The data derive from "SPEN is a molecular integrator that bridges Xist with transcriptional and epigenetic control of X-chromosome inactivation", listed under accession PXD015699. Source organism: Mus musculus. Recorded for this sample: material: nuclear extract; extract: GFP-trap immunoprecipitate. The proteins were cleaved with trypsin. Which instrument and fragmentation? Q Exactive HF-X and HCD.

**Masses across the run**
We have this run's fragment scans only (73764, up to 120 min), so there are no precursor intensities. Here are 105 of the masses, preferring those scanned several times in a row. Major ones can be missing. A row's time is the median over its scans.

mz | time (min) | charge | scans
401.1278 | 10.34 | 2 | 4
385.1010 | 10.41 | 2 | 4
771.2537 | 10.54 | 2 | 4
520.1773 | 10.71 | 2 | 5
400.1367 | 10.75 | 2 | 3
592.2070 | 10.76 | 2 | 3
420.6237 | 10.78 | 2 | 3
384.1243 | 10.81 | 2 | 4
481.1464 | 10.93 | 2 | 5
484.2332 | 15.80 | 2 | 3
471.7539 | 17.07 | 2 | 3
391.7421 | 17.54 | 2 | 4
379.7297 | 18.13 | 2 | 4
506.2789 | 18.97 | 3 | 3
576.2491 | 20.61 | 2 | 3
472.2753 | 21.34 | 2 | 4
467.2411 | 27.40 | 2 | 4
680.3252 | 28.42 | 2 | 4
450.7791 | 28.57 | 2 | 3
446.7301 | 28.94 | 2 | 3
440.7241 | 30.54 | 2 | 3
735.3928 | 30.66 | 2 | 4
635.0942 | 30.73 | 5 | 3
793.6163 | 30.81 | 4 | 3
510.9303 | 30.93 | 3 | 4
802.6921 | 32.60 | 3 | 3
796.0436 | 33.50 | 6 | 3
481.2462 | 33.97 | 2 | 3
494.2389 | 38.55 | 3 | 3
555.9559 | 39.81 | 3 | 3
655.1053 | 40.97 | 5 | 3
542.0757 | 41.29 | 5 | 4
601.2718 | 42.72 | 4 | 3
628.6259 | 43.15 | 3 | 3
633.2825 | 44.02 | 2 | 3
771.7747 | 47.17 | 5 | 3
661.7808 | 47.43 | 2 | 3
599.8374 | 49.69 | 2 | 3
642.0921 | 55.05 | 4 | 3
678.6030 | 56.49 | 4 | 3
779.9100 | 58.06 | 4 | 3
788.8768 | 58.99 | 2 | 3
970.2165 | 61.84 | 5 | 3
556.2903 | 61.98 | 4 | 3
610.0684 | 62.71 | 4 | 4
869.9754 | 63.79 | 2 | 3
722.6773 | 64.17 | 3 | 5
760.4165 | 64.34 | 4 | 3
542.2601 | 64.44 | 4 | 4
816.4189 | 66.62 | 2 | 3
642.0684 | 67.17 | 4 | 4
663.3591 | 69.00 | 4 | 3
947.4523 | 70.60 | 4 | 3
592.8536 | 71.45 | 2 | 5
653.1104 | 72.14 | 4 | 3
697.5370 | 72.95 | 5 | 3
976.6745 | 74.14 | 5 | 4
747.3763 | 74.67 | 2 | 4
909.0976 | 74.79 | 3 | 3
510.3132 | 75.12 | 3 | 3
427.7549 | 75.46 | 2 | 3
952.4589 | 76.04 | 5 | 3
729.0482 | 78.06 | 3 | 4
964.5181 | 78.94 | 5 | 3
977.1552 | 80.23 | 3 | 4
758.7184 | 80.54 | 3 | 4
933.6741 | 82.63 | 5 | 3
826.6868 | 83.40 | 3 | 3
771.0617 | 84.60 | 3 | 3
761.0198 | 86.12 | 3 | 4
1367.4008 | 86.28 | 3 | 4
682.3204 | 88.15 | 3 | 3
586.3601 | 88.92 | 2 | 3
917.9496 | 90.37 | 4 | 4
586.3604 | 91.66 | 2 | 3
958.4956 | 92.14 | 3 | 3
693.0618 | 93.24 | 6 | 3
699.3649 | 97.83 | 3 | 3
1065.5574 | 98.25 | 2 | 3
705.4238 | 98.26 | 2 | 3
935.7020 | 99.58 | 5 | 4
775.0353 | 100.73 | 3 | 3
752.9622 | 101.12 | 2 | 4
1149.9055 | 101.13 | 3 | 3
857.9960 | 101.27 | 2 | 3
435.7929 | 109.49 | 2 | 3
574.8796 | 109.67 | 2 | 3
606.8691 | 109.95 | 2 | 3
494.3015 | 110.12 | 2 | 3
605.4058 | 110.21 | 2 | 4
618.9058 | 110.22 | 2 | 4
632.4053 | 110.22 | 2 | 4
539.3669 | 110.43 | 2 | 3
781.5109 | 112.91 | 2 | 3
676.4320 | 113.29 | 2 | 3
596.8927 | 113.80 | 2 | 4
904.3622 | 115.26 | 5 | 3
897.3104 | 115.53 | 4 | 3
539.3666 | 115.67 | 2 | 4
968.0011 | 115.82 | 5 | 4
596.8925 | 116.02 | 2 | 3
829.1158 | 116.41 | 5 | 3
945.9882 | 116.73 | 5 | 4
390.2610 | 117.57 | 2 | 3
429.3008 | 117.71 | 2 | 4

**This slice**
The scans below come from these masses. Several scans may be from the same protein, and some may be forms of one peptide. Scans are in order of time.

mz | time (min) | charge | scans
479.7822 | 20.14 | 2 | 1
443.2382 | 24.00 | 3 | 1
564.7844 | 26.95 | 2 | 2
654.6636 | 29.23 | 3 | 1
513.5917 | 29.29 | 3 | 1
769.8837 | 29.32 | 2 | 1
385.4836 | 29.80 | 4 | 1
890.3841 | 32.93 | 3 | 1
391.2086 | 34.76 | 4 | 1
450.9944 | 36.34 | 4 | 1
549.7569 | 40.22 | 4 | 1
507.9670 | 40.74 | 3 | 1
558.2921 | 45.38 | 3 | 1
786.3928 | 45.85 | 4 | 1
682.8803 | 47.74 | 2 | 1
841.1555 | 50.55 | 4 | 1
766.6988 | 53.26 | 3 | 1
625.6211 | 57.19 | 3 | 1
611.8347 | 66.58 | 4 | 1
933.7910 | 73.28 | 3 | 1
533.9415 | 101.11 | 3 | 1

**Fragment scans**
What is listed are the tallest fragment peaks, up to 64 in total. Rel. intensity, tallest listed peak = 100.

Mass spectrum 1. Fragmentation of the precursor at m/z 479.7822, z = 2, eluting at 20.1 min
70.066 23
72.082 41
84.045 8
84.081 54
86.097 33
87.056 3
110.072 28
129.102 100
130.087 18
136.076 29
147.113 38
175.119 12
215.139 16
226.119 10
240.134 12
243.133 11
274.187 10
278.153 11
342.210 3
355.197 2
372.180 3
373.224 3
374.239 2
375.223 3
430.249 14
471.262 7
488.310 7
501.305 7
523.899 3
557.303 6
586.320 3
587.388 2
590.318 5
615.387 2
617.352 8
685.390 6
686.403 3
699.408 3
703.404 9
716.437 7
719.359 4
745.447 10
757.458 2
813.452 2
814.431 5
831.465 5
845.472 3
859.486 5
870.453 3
Plausible peptides:
1) VNKELVEK - firm, 99%
Protein: Ribosome-binding protein 1 (Rrbp1, Q99PL5)
Annotation: {"129.102": "y1-H2O", "84.081": "immonium K-NH3", "72.082": "immonium V", "147.113": "y1", "86.097": "immonium L/I", "130.087": "y1-NH3", "430.249": "y7++", "745.447": "y6", "84.045": "immonium E-H2O", "617.352": "y5", "488.310": "y4", "471.262": "b4", "859.486": "y7", "87.056": "immonium N", "375.223": "y3", "342.210": "b3", "373.224": "y6++"}

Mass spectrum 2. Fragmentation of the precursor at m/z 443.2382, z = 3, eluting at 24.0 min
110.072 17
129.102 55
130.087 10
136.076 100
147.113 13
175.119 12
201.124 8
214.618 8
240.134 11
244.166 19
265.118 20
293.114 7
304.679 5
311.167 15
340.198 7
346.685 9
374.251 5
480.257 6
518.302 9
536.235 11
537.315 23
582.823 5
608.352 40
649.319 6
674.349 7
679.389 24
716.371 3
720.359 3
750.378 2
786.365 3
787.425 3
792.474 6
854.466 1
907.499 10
Plausible peptides:
1) YEKDIAAYRAK - firm, 99%
Protein: High mobility group protein B2 (Hmgb2, P30681) (or a close relative)
Annotation: {"136.076": "immonium Y", "129.102": "y1-H2O", "608.352": "y5", "679.389": "y6", "537.315": "y4", "265.118": "a2", "147.113": "y1", "536.235": "b4", "130.087": "y1-NH3", "907.499": "y8", "518.302": "y9++", "201.124": "y2-NH3", "293.114": "b2", "340.198": "y6++", "792.474": "y7", "649.319": "b5", "582.823": "y10++", "304.679": "y5++", "374.251": "y3", "720.359": "b6"}

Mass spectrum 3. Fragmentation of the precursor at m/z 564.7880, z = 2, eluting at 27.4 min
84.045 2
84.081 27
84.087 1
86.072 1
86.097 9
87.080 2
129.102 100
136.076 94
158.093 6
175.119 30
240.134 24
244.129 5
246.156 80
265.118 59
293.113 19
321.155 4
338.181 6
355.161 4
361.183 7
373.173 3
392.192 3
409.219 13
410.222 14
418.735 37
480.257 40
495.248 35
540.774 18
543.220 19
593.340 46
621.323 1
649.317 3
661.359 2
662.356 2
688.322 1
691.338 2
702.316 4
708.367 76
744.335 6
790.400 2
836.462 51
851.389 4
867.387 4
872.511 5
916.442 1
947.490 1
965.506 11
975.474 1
Relative to scan 2, this peptide measures about 199.13 Da lighter. Shared peaks include that scan's b2 and b5. Moved by the same mass: scan 2's y3 to 175.119 (y1 here), y4 to 338.181 (y2 here), y5 to 409.219 (y3 here), y6 to 480.257 (y4 here), y7 to 593.340 (y5 here).
Plausible peptides:
1) YEKDIAAYR - firm, 99%
Protein: High mobility group protein B2 (Hmgb2, P30681) (or a close relative)
Annotation: {"136.076": "immonium Y", "708.367": "y6", "265.118": "a2", "836.462": "y7", "593.340": "y5", "480.257": "y4", "418.735": "y7++", "175.119": "y1", "84.081": "immonium K-NH3", "293.113": "b2", "410.222": "y7-NH3++", "409.219": "y3", "965.506": "y8", "86.097": "immonium L/I", "338.181": "y2", "158.093": "y1-NH3", "244.129": "int KD", "321.155": "y2-NH3", "355.161": "int EKD-H2O", "373.173": "int EKD", "392.192": "y3-NH3", "649.317": "b5", "691.338": "y6-NH3", "84.045": "immonium E-H2O", "621.323": "a5", "947.490": "y8-H2O"}

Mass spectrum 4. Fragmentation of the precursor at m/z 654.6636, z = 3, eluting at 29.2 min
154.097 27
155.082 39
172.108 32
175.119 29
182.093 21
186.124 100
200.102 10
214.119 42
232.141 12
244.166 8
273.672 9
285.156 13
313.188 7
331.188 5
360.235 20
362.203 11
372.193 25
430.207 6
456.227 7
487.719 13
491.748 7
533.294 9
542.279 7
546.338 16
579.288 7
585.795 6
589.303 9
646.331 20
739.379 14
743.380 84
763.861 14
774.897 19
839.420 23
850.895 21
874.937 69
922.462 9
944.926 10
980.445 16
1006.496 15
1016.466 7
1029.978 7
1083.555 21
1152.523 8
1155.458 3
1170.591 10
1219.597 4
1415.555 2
Plausible peptides:
1) NVAEALGHSPKDPGGGGGSVR - firm, 99%
Protein: Interferon regulatory factor 2-binding protein 1 (Irf2bp1, Q8R3Y8)
Annotation: {"186.124": "a2", "743.380": "y9", "874.937": "y19++", "214.119": "b2", "155.082": "int PG", "172.108": "y3-H2O++", "175.119": "y1", "372.193": "y9++", "839.420": "y18++", "1083.555": "y12", "646.331": "y8", "774.897": "y17++", "739.379": "y16++", "285.156": "b3", "1170.591": "y13", "589.303": "y7", "313.188": "int SPK", "542.279": "y12++", "585.795": "y13++", "1219.597": "b12"}

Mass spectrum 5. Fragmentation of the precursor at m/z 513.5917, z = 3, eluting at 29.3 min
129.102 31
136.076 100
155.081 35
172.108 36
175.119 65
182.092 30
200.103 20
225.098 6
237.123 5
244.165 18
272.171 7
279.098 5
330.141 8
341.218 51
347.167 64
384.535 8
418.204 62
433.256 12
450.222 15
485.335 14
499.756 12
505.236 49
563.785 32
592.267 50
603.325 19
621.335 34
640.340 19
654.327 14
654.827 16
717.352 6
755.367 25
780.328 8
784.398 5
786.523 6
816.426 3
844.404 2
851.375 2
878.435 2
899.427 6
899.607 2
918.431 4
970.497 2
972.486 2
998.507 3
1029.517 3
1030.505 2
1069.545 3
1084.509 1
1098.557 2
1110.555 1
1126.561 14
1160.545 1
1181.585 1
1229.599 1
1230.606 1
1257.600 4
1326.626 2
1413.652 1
Plausible peptides:
1) RYLSTYDGQNPPK - firm, 99%
Protein: NF-kappa-B-repressing factor (Nkrf, Q8BY02)
Annotation: {"136.076": "immonium Y", "341.218": "y3", "621.335": "b5", "129.102": "y1-H2O", "755.367": "y7", "603.325": "b5-H2O", "640.340": "y6", "244.165": "y2", "433.256": "b3", "899.427": "b7", "784.398": "b6", "918.431": "y8", "1084.509": "b9"}

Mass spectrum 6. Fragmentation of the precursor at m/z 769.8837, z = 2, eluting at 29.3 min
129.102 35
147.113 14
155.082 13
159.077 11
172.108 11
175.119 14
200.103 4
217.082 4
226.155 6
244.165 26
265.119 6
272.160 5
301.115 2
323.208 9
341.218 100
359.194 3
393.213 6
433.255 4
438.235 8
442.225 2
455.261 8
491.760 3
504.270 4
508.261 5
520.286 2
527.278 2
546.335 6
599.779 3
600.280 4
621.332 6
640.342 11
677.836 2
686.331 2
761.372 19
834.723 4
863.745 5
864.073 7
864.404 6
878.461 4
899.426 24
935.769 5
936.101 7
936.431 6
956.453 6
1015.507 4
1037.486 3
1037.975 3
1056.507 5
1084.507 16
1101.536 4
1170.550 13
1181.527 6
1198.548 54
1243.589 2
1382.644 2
The same neutral mass as scan 5, at another charge and at about the same time. Recurring here: that scan's b3, b5, b7, b9, y2, y3 and y6.
Plausible peptides:
1) RYLSTYDGQNPPK - firm, 99%
Protein: NF-kappa-B-repressing factor (Nkrf, Q8BY02)
Annotation: {"341.218": "y3", "1198.548": "b10", "129.102": "y1-H2O", "244.165": "y2", "899.426": "b7", "761.372": "precursor-NH3++", "1084.507": "b9", "147.113": "y1", "1170.550": "a10", "640.342": "y6", "323.208": "y3-H2O", "438.235": "y4-NH3", "455.261": "y4", "265.119": "int TY", "621.332": "b5", "956.453": "b8", "1181.527": "b10-NH3", "226.155": "y2-H2O", "1056.507": "a9", "600.280": "b10++ 13C", "433.255": "b3", "599.779": "b10++", "520.286": "b4", "301.115": "int DGQ"}

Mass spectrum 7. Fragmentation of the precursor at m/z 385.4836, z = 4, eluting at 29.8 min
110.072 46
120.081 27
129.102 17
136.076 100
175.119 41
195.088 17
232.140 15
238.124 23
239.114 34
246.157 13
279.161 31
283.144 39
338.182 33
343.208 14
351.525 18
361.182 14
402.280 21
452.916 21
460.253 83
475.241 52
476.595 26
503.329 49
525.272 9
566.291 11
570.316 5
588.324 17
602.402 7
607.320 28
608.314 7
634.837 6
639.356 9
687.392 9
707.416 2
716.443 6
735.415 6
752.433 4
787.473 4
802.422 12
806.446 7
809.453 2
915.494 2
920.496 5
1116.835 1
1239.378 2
Plausible peptides:
1) QGLSRPLANVTVRK - good, 90%
Protein: Cytoskeleton-associated protein 2 (Ckap2, Q3V1H1)
Annotation: {"460.253": "b9-H2O++", "503.329": "y4", "402.280": "y3", "129.102": "y1-H2O", "639.356": "b6", "525.272": "b5-NH3", "806.446": "b8-NH3", "602.402": "y5", "735.415": "b7-NH3", "716.443": "y6", "920.496": "b9-NH3", "787.473": "y7", "752.433": "b7"}
Further peaks fit a co-eluting peptide: THIDVIHYR, 3+, precursor 385.21. Ions: y1 175.119, b2 239.114, y2 338.182, y3 475.241, b5 566.291, y4 588.324, y5 687.392, y6 802.422

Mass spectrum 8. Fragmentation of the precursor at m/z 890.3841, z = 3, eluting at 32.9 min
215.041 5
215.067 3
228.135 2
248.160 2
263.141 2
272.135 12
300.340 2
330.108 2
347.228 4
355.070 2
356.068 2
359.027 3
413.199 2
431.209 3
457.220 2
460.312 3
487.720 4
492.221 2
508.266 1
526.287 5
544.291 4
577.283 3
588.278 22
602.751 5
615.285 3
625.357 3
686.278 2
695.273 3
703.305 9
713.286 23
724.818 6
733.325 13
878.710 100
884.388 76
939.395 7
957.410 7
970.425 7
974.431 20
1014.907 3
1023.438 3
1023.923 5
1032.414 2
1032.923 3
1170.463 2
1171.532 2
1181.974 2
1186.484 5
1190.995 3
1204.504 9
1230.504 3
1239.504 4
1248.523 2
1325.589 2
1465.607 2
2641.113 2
Plausible peptides: none found

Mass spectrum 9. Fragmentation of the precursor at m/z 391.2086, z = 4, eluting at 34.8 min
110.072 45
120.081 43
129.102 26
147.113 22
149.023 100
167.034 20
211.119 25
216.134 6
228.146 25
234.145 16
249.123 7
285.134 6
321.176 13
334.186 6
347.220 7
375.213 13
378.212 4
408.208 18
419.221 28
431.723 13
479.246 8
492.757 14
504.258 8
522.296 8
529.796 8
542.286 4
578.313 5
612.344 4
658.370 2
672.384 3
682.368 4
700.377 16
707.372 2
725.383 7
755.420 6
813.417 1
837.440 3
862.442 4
Plausible peptides:
1) ARFEPVHFVASSSK - firm, 99%
Protein: NF-kappa-B-repressing factor (Nkrf, Q8BY02)
Annotation: {"110.072": "immonium H", "120.081": "immonium F", "419.221": "b7++", "129.102": "y1-H2O", "211.119": "b2-NH3", "228.146": "b2", "147.113": "y1", "408.208": "y4", "700.377": "b6", "234.145": "y2", "492.757": "b8++", "321.176": "y3", "375.213": "b3", "431.723": "y8++", "479.246": "y5", "504.258": "b4", "725.383": "y7", "347.220": "a3", "285.134": "int HF", "334.186": "int PVH", "216.134": "y2-H2O", "578.313": "y6", "542.286": "b9++", "862.442": "y8", "682.368": "b6-H2O", "837.440": "b7", "672.384": "a6", "707.372": "y7-H2O"}

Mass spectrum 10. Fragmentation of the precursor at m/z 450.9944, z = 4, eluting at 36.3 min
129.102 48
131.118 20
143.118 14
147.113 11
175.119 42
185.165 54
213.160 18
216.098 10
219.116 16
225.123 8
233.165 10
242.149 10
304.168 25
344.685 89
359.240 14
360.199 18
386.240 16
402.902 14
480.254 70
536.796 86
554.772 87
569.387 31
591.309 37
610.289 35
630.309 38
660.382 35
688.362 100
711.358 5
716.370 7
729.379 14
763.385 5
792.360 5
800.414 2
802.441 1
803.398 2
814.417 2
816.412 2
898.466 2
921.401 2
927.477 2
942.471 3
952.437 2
Plausible peptides:
1) KGTVEDVISRNEIQGR - good, 90%
Protein: NF-kappa-B-repressing factor (Nkrf, Q8BY02)
Annotation: {"536.796": "y9++", "480.254": "y8++", "175.119": "y1", "630.309": "b6", "360.199": "y3", "386.240": "b4", "729.379": "b7", "716.370": "y6", "942.471": "y8-NH3"}

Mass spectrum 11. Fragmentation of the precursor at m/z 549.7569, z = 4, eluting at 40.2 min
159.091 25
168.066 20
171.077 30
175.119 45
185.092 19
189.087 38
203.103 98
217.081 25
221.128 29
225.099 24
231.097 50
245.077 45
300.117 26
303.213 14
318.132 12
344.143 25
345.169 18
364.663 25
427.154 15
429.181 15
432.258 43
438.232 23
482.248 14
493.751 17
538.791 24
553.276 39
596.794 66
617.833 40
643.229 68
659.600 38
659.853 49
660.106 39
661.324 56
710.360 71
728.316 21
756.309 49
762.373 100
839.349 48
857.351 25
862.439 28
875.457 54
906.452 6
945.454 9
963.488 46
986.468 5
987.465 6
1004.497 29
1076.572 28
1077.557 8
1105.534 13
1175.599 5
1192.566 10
Plausible peptides:
1) SESHSDLTFSTELTNDERK - firm, 99%
Protein: NF-kappa-B-repressing factor (Nkrf, Q8BY02)
Annotation: {"762.373": "y6", "203.103": "int TE-CO", "643.229": "b6", "596.794": "y10++", "661.324": "y5", "875.457": "y7", "231.097": "int TE", "756.309": "b7", "839.349": "b8-H2O", "245.077": "int DE", "432.258": "y3", "553.276": "y9++", "189.087": "a2", "1004.497": "y8", "217.081": "b2", "857.351": "b8", "225.099": "int SH", "438.232": "y7++", "728.316": "a7", "493.751": "y8-H2O++", "429.181": "b8++", "427.154": "int SHSD", "303.213": "y2", "1105.534": "y9", "1192.566": "y10", "987.465": "y8-NH3"}

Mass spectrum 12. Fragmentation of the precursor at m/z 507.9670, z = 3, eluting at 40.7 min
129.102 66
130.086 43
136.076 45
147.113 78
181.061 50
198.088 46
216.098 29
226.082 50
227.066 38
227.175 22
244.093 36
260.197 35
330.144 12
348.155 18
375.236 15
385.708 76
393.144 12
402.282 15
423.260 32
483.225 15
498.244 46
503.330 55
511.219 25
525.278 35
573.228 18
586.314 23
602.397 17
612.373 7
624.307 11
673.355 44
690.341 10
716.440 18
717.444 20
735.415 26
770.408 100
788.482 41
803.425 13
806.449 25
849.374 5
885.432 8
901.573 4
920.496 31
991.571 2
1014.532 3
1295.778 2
Compared with scan 7, the neutral mass is about 17.03 Da lighter. Recurring here: that scan's y3, y4, y5 and y6. Shifted by that mass: that scan's b7 to 735.415.
Plausible peptides:
1) (-17.03)-QGLSRPLANVTVRK - firm, 99%
Protein: Cytoskeleton-associated protein 2 (Ckap2, Q3V1H1)
Annotation: {"147.113": "y1", "129.102": "y1-H2O", "503.330": "y4", "130.086": "y1-NH3", "525.278": "b5", "920.496": "b9", "735.415": "b7", "806.449": "b8", "716.440": "y6", "602.397": "y5", "402.282": "y3"}

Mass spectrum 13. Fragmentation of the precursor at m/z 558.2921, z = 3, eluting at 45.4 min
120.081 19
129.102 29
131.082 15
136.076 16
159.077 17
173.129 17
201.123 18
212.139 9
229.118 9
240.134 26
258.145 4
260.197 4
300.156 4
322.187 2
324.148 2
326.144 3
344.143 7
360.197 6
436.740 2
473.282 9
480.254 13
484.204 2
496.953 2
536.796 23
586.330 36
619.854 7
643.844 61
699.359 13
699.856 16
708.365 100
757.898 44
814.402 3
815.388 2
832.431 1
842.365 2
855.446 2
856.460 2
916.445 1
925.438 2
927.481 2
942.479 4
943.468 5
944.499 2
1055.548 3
Against scan 10, this peptide measures about 128.09 Da lighter. Recurring here: scan 10's y3, y8++ and y9++. Moved by the same mass: that scan's b4 to 258.145 (b3 here).
Plausible peptides:
1) GTVEDVISRNEIQGR - firm, 99%
Protein: NF-kappa-B-repressing factor (Nkrf, Q8BY02)
Annotation: {"708.365": "y12++", "643.844": "y11++", "757.898": "y13++", "586.330": "y10++", "240.134": "b3-H2O", "536.796": "y9++", "201.123": "int TV", "173.129": "int TV-CO", "159.077": "b2", "699.856": "y12-NH3++", "131.082": "a2", "699.359": "y12-H2O++", "480.254": "y8++", "229.118": "int VE", "473.282": "y4", "344.143": "int VED", "360.197": "y3", "258.145": "b3", "942.479": "y8-NH3", "484.204": "b5-H2O", "436.740": "y7++", "855.446": "y7-NH3"}

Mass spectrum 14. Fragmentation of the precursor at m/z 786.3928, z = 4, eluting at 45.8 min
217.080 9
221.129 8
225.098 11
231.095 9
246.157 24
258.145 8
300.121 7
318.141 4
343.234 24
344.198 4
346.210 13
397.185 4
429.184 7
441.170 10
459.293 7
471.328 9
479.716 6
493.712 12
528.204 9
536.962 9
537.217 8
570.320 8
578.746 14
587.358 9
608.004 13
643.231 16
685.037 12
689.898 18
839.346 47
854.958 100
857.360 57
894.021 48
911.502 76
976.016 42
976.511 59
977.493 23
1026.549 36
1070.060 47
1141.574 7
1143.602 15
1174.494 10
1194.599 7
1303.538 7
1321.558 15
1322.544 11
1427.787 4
Relative to scan 11, this peptide measures about 946.54 Da heavier. Recurring here: that scan's b2, b6, b8 and b8++. Shifted by that mass, divided by the ion's charge: scan 11's y7++ to 911.502 (y15++ here), y9++ to 1026.549 (y17++ here), y10++ to 1070.060 (y18++ here).
Plausible peptides:
1) SESHSDLTFSTELTNDERKQIHQIAQK - firm, 99%
Protein: NF-kappa-B-repressing factor (Nkrf, Q8BY02)
Annotation: {"854.958": "y14++", "911.502": "y15++", "976.511": "y16++ 13C", "857.360": "b8", "839.346": "b8-H2O", "1070.060": "y18++", "976.016": "y16++", "1026.549": "y17++", "689.898": "y11++", "643.231": "b6", "1143.602": "y19++", "1321.558": "b12", "346.210": "y3", "608.004": "y15+++", "493.712": "b9-H2O++", "225.098": "int SH", "1174.494": "b11-H2O", "441.170": "b4", "217.080": "b2", "587.358": "y5", "528.204": "b5", "231.095": "int TE", "570.320": "y5-NH3", "258.145": "y2-NH3", "1303.538": "b12-H2O", "459.293": "y4", "429.184": "b8++"}

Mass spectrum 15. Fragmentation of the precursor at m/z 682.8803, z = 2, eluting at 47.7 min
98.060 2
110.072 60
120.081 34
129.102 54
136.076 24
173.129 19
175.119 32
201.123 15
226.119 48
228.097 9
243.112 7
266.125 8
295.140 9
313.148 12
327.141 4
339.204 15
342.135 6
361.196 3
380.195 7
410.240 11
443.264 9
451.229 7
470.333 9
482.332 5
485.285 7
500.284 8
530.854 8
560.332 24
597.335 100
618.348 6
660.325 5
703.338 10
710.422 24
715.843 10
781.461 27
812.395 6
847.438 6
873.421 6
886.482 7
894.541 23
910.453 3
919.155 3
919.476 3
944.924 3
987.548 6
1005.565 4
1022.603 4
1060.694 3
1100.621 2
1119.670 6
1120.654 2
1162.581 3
Plausible peptides:
1) ASSPQLALPGPQAK - firm, 99%
Protein: Enkurin domain-containing protein 1 (Enkd1, Q7TSV9)
Annotation: {"597.335": "y6", "129.102": "y1-H2O", "781.461": "y8", "710.422": "y7", "560.332": "y11++", "894.541": "y9", "339.204": "int PQL", "201.123": "y2-NH3", "410.240": "int PQLA", "228.097": "b3-H2O", "443.264": "y4", "500.284": "y5", "451.229": "int PGPQA", "380.195": "int PGPQ", "1022.603": "y10"}

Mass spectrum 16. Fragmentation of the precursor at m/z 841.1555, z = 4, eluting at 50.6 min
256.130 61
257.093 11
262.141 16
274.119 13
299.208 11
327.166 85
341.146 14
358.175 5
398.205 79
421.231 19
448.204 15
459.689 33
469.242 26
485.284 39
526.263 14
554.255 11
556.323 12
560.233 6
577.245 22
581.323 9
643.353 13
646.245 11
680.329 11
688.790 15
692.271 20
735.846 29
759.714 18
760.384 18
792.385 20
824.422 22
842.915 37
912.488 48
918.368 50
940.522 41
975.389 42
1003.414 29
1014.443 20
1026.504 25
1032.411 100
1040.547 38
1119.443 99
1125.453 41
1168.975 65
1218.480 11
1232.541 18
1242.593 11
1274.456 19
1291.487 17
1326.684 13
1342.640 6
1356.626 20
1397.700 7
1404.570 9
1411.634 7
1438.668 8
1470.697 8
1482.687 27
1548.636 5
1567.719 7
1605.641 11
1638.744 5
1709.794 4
Plausible peptides:
1) (+42.01)-AAAAAAGSGTPREEEAPGGEAAASQAQAPTSAPGGVR - good, 90%
Protein: DNA polymerase epsilon subunit 4 (Pole4, Q9CQ36)
Annotation: {"327.166": "b4", "398.205": "b5", "256.130": "b3", "912.488": "y10", "485.284": "y5", "1040.547": "y11", "1482.687": "b16", "469.242": "b6", "824.422": "y9-NH3", "421.231": "y9++", "526.263": "b7", "341.146": "int PGGE", "1326.684": "y14", "643.353": "y7", "556.323": "y6", "1438.668": "y31-NH3++", "1411.634": "b15", "1397.700": "y15", "358.175": "int AASQ"}

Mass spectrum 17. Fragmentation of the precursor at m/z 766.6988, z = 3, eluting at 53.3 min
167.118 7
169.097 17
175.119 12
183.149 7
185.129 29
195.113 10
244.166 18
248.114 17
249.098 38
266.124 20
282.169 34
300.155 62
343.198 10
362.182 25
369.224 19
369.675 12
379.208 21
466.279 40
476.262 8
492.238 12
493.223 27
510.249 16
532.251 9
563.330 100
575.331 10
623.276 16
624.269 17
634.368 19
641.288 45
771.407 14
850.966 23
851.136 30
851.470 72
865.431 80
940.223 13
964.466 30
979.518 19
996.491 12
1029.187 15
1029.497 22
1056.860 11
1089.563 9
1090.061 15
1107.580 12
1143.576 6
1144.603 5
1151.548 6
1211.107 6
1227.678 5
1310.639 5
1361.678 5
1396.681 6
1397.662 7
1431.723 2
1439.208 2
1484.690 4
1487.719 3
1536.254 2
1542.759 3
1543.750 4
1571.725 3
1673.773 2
Plausible peptides:
1) LADAPASTSSSSQMVPHVQTHF - good, 90%
Protein: Myotubularin (Mtm1, Q9Z2C5)
Annotation: {"865.431": "y7", "300.155": "b3", "185.129": "b2", "532.251": "y4", "1397.662": "y12", "167.118": "b2-H2O", "1310.639": "y11", "1484.690": "y13", "1571.725": "y14"}
Further peaks fit a co-eluting peptide: QHIMMPPPPLQHVPHEHYNQPHEDIRAPPAELSMAPPPPR, 6+, precursor 765.72. Ions: y1 175.119, b2 266.124, y3 369.224, b3 379.208, y4 466.279, b4 510.249, y5 563.330, y6 634.368, b5 641.288, b9 1029.497

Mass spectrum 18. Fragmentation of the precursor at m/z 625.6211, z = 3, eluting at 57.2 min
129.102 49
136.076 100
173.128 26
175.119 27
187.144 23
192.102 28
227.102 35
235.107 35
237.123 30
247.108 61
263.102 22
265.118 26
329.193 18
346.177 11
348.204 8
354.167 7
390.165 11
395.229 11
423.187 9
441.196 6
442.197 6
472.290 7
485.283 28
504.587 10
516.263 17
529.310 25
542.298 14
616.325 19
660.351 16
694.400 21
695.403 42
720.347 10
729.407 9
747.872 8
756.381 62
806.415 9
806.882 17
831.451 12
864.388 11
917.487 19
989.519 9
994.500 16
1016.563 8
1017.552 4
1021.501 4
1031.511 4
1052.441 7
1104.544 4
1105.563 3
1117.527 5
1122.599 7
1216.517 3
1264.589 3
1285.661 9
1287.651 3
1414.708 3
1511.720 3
Plausible peptides:
1) FDSSDRSAWYMGPVTR - good, 90%
Protein: Crk-like protein (Crkl, P47941)
Annotation: {"136.076": "immonium Y", "235.107": "a2", "175.119": "y1", "529.310": "y5", "263.102": "b2", "806.882": "y14++", "660.351": "y6", "864.388": "y15++", "1052.441": "b9", "472.290": "y4"}
Further peaks fit a co-eluting peptide: YTVPEYKDSLHFFTK, 3+, precursor 625.65. Ions: b2 265.118, y3 395.229, y4 542.298, y8 994.500, y9 1122.599, y10 1285.661, y11 1414.708

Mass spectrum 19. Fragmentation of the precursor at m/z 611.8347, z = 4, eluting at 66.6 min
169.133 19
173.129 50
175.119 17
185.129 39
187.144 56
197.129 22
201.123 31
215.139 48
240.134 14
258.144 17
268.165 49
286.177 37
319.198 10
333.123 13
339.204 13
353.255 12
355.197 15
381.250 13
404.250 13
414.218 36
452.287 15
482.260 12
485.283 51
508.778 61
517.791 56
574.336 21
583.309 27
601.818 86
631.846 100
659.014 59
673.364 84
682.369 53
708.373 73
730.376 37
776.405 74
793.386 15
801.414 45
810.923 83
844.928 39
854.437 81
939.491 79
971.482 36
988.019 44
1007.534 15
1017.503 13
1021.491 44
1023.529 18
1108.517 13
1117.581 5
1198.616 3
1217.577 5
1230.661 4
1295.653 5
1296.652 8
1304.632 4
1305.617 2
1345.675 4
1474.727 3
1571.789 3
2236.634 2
Plausible peptides:
1) ALTLAPGLSPARPLFGSDFEKEK - good, 90%
Protein: Interferon regulatory factor 2-binding protein 1 (Irf2bp1, Q8R3Y8)
Annotation: {"810.923": "y14++", "854.437": "y15++", "939.491": "y17++", "659.014": "y18+++", "268.165": "b3-H2O", "988.019": "y18++", "185.129": "b2", "286.177": "b3", "1023.529": "y19++", "258.144": "y2-H2O", "452.287": "b5-H2O", "355.197": "int PGLS", "339.204": "int LAPG", "381.250": "b4-H2O", "404.250": "y3", "1296.652": "y11"}
Further peaks fit a co-eluting peptide: RALVAIGTHDLDTLSGPFTYTAK, 4+, precursor 612.58. Ions: y3 319.198, y4 482.260, y5 583.309, y6 730.376, y9 971.482

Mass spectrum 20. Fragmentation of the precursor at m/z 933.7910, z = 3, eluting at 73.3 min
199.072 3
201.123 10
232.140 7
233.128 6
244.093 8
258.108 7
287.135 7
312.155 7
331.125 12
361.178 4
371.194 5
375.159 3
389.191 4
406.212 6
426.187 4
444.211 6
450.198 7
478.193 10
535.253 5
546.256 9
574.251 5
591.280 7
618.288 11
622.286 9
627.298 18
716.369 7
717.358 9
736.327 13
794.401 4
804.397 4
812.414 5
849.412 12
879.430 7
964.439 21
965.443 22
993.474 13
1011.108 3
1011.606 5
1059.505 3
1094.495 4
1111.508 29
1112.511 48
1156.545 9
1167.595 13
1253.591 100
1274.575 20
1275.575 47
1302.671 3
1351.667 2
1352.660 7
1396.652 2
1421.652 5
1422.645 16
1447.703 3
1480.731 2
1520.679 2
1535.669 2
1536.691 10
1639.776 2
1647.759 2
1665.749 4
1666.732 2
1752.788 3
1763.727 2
Plausible peptides:
1) TSSISGPLSPAYTGQVPYNYNQLEGR - good, 90%
Protein: Isoform 2 of Spectrin beta chain, non-erythrocytic 1 (Sptbn1, Q62261-2)
Annotation: {"1253.591": "y10", "627.298": "y10++", "993.474": "y8", "618.288": "y10-H2O++", "1156.545": "y9", "879.430": "y7", "232.140": "y2", "716.369": "y6", "258.108": "b3-H2O", "287.135": "int TGQ", "450.198": "int YTGQ", "1352.660": "y11", "812.414": "b9-H2O", "371.194": "b4-H2O", "361.178": "y3", "1447.703": "b15"}
Further peaks fit a co-eluting peptide: ISENFYFDLNSEQMK, 2+, precursor 932.93. Ions: b2 201.123, y3 406.212, b4 444.211, y4 535.253, b5 591.280, y5 622.286, y6 736.327, y7 849.412, y8 964.439, y9 1111.508, y10 1274.575

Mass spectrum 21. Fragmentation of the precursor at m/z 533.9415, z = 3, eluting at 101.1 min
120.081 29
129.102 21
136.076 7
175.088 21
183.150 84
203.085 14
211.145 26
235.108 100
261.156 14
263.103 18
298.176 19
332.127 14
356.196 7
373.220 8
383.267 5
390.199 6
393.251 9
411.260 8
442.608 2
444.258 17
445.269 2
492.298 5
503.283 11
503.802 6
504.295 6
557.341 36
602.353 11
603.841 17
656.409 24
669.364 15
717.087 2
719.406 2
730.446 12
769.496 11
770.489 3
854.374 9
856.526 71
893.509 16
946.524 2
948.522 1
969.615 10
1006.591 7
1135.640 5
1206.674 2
Plausible peptides:
1) DFMAELYKVLEGGK - firm, 99%
Protein: ATP-dependent DNA helicase DDX11 (Ddx11, Q6AXC6)
Annotation: {"235.108": "a2", "120.081": "immonium F", "129.102": "y1-H2O", "263.103": "b2", "603.841": "y11++", "893.509": "y8", "669.364": "y12++", "261.156": "y3", "332.127": "int MAE", "730.446": "y7", "503.283": "y5", "602.353": "y6", "1006.591": "y9", "136.076": "immonium Y", "503.802": "y9++", "390.199": "y4", "1135.640": "y10", "1206.674": "y11"}

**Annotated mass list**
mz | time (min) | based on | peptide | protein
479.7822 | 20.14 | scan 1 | VNKELVEK | Rrbp1
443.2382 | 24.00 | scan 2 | YEKDIAAYRAK | Hmgb2 (or a close relative)
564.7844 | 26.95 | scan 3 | YEKDIAAYR | Hmgb2 (or a close relative)
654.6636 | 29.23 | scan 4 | NVAEALGHSPKDPGGGGGSVR | Irf2bp1
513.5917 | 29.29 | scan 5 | RYLSTYDGQNPPK | Nkrf
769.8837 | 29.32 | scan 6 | RYLSTYDGQNPPK | Nkrf
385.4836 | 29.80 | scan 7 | QGLSRPLANVTVRK | Ckap2
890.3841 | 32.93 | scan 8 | no label | -
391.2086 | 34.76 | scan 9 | ARFEPVHFVASSSK | Nkrf
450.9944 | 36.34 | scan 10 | KGTVEDVISRNEIQGR | Nkrf
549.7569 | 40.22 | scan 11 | SESHSDLTFSTELTNDERK | Nkrf
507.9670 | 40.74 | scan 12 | (-17.03)-QGLSRPLANVTVRK | Ckap2
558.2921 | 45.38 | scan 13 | GTVEDVISRNEIQGR | Nkrf
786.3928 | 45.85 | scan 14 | SESHSDLTFSTELTNDERKQIHQIAQK | Nkrf
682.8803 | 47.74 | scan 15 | ASSPQLALPGPQAK | Enkd1
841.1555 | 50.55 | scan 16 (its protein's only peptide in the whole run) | (+42.01)-AAAAAAGSGTPREEEAPGGEAAASQAQAPTSAPGGVR | Pole4 (rests on one peptide)
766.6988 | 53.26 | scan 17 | LADAPASTSSSSQMVPHVQTHF | Mtm1
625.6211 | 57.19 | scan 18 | FDSSDRSAWYMGPVTR | Crkl
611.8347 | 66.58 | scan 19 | ALTLAPGLSPARPLFGSDFEKEK | Irf2bp1
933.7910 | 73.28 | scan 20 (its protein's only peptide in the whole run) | TSSISGPLSPAYTGQVPYNYNQLEGR | Sptbn1 (rests on one peptide)
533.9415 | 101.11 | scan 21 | DFMAELYKVLEGGK | Ddx11

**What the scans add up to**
- Scans 2 and 3: 2 peptides of High mobility group protein B2 (Hmgb2, P30681). These scans cover residues 155-165 of its 210 residues. Each could also come from a close relative.
- Scans 4 and 19: 2 peptides of Interferon regulatory factor 2-binding protein 1 (Irf2bp1, Q8R3Y8). These scans cover residues 178-200 and 428-448 of its 584 residues.
- Scans 5, 6, 9, 10, 11, 13 and 14: 6 peptides of NF-kappa-B-repressing factor (Nkrf, Q8BY02). These scans cover residues 32-44, 55-68, 524-539 and 616-642 of its 690 residues.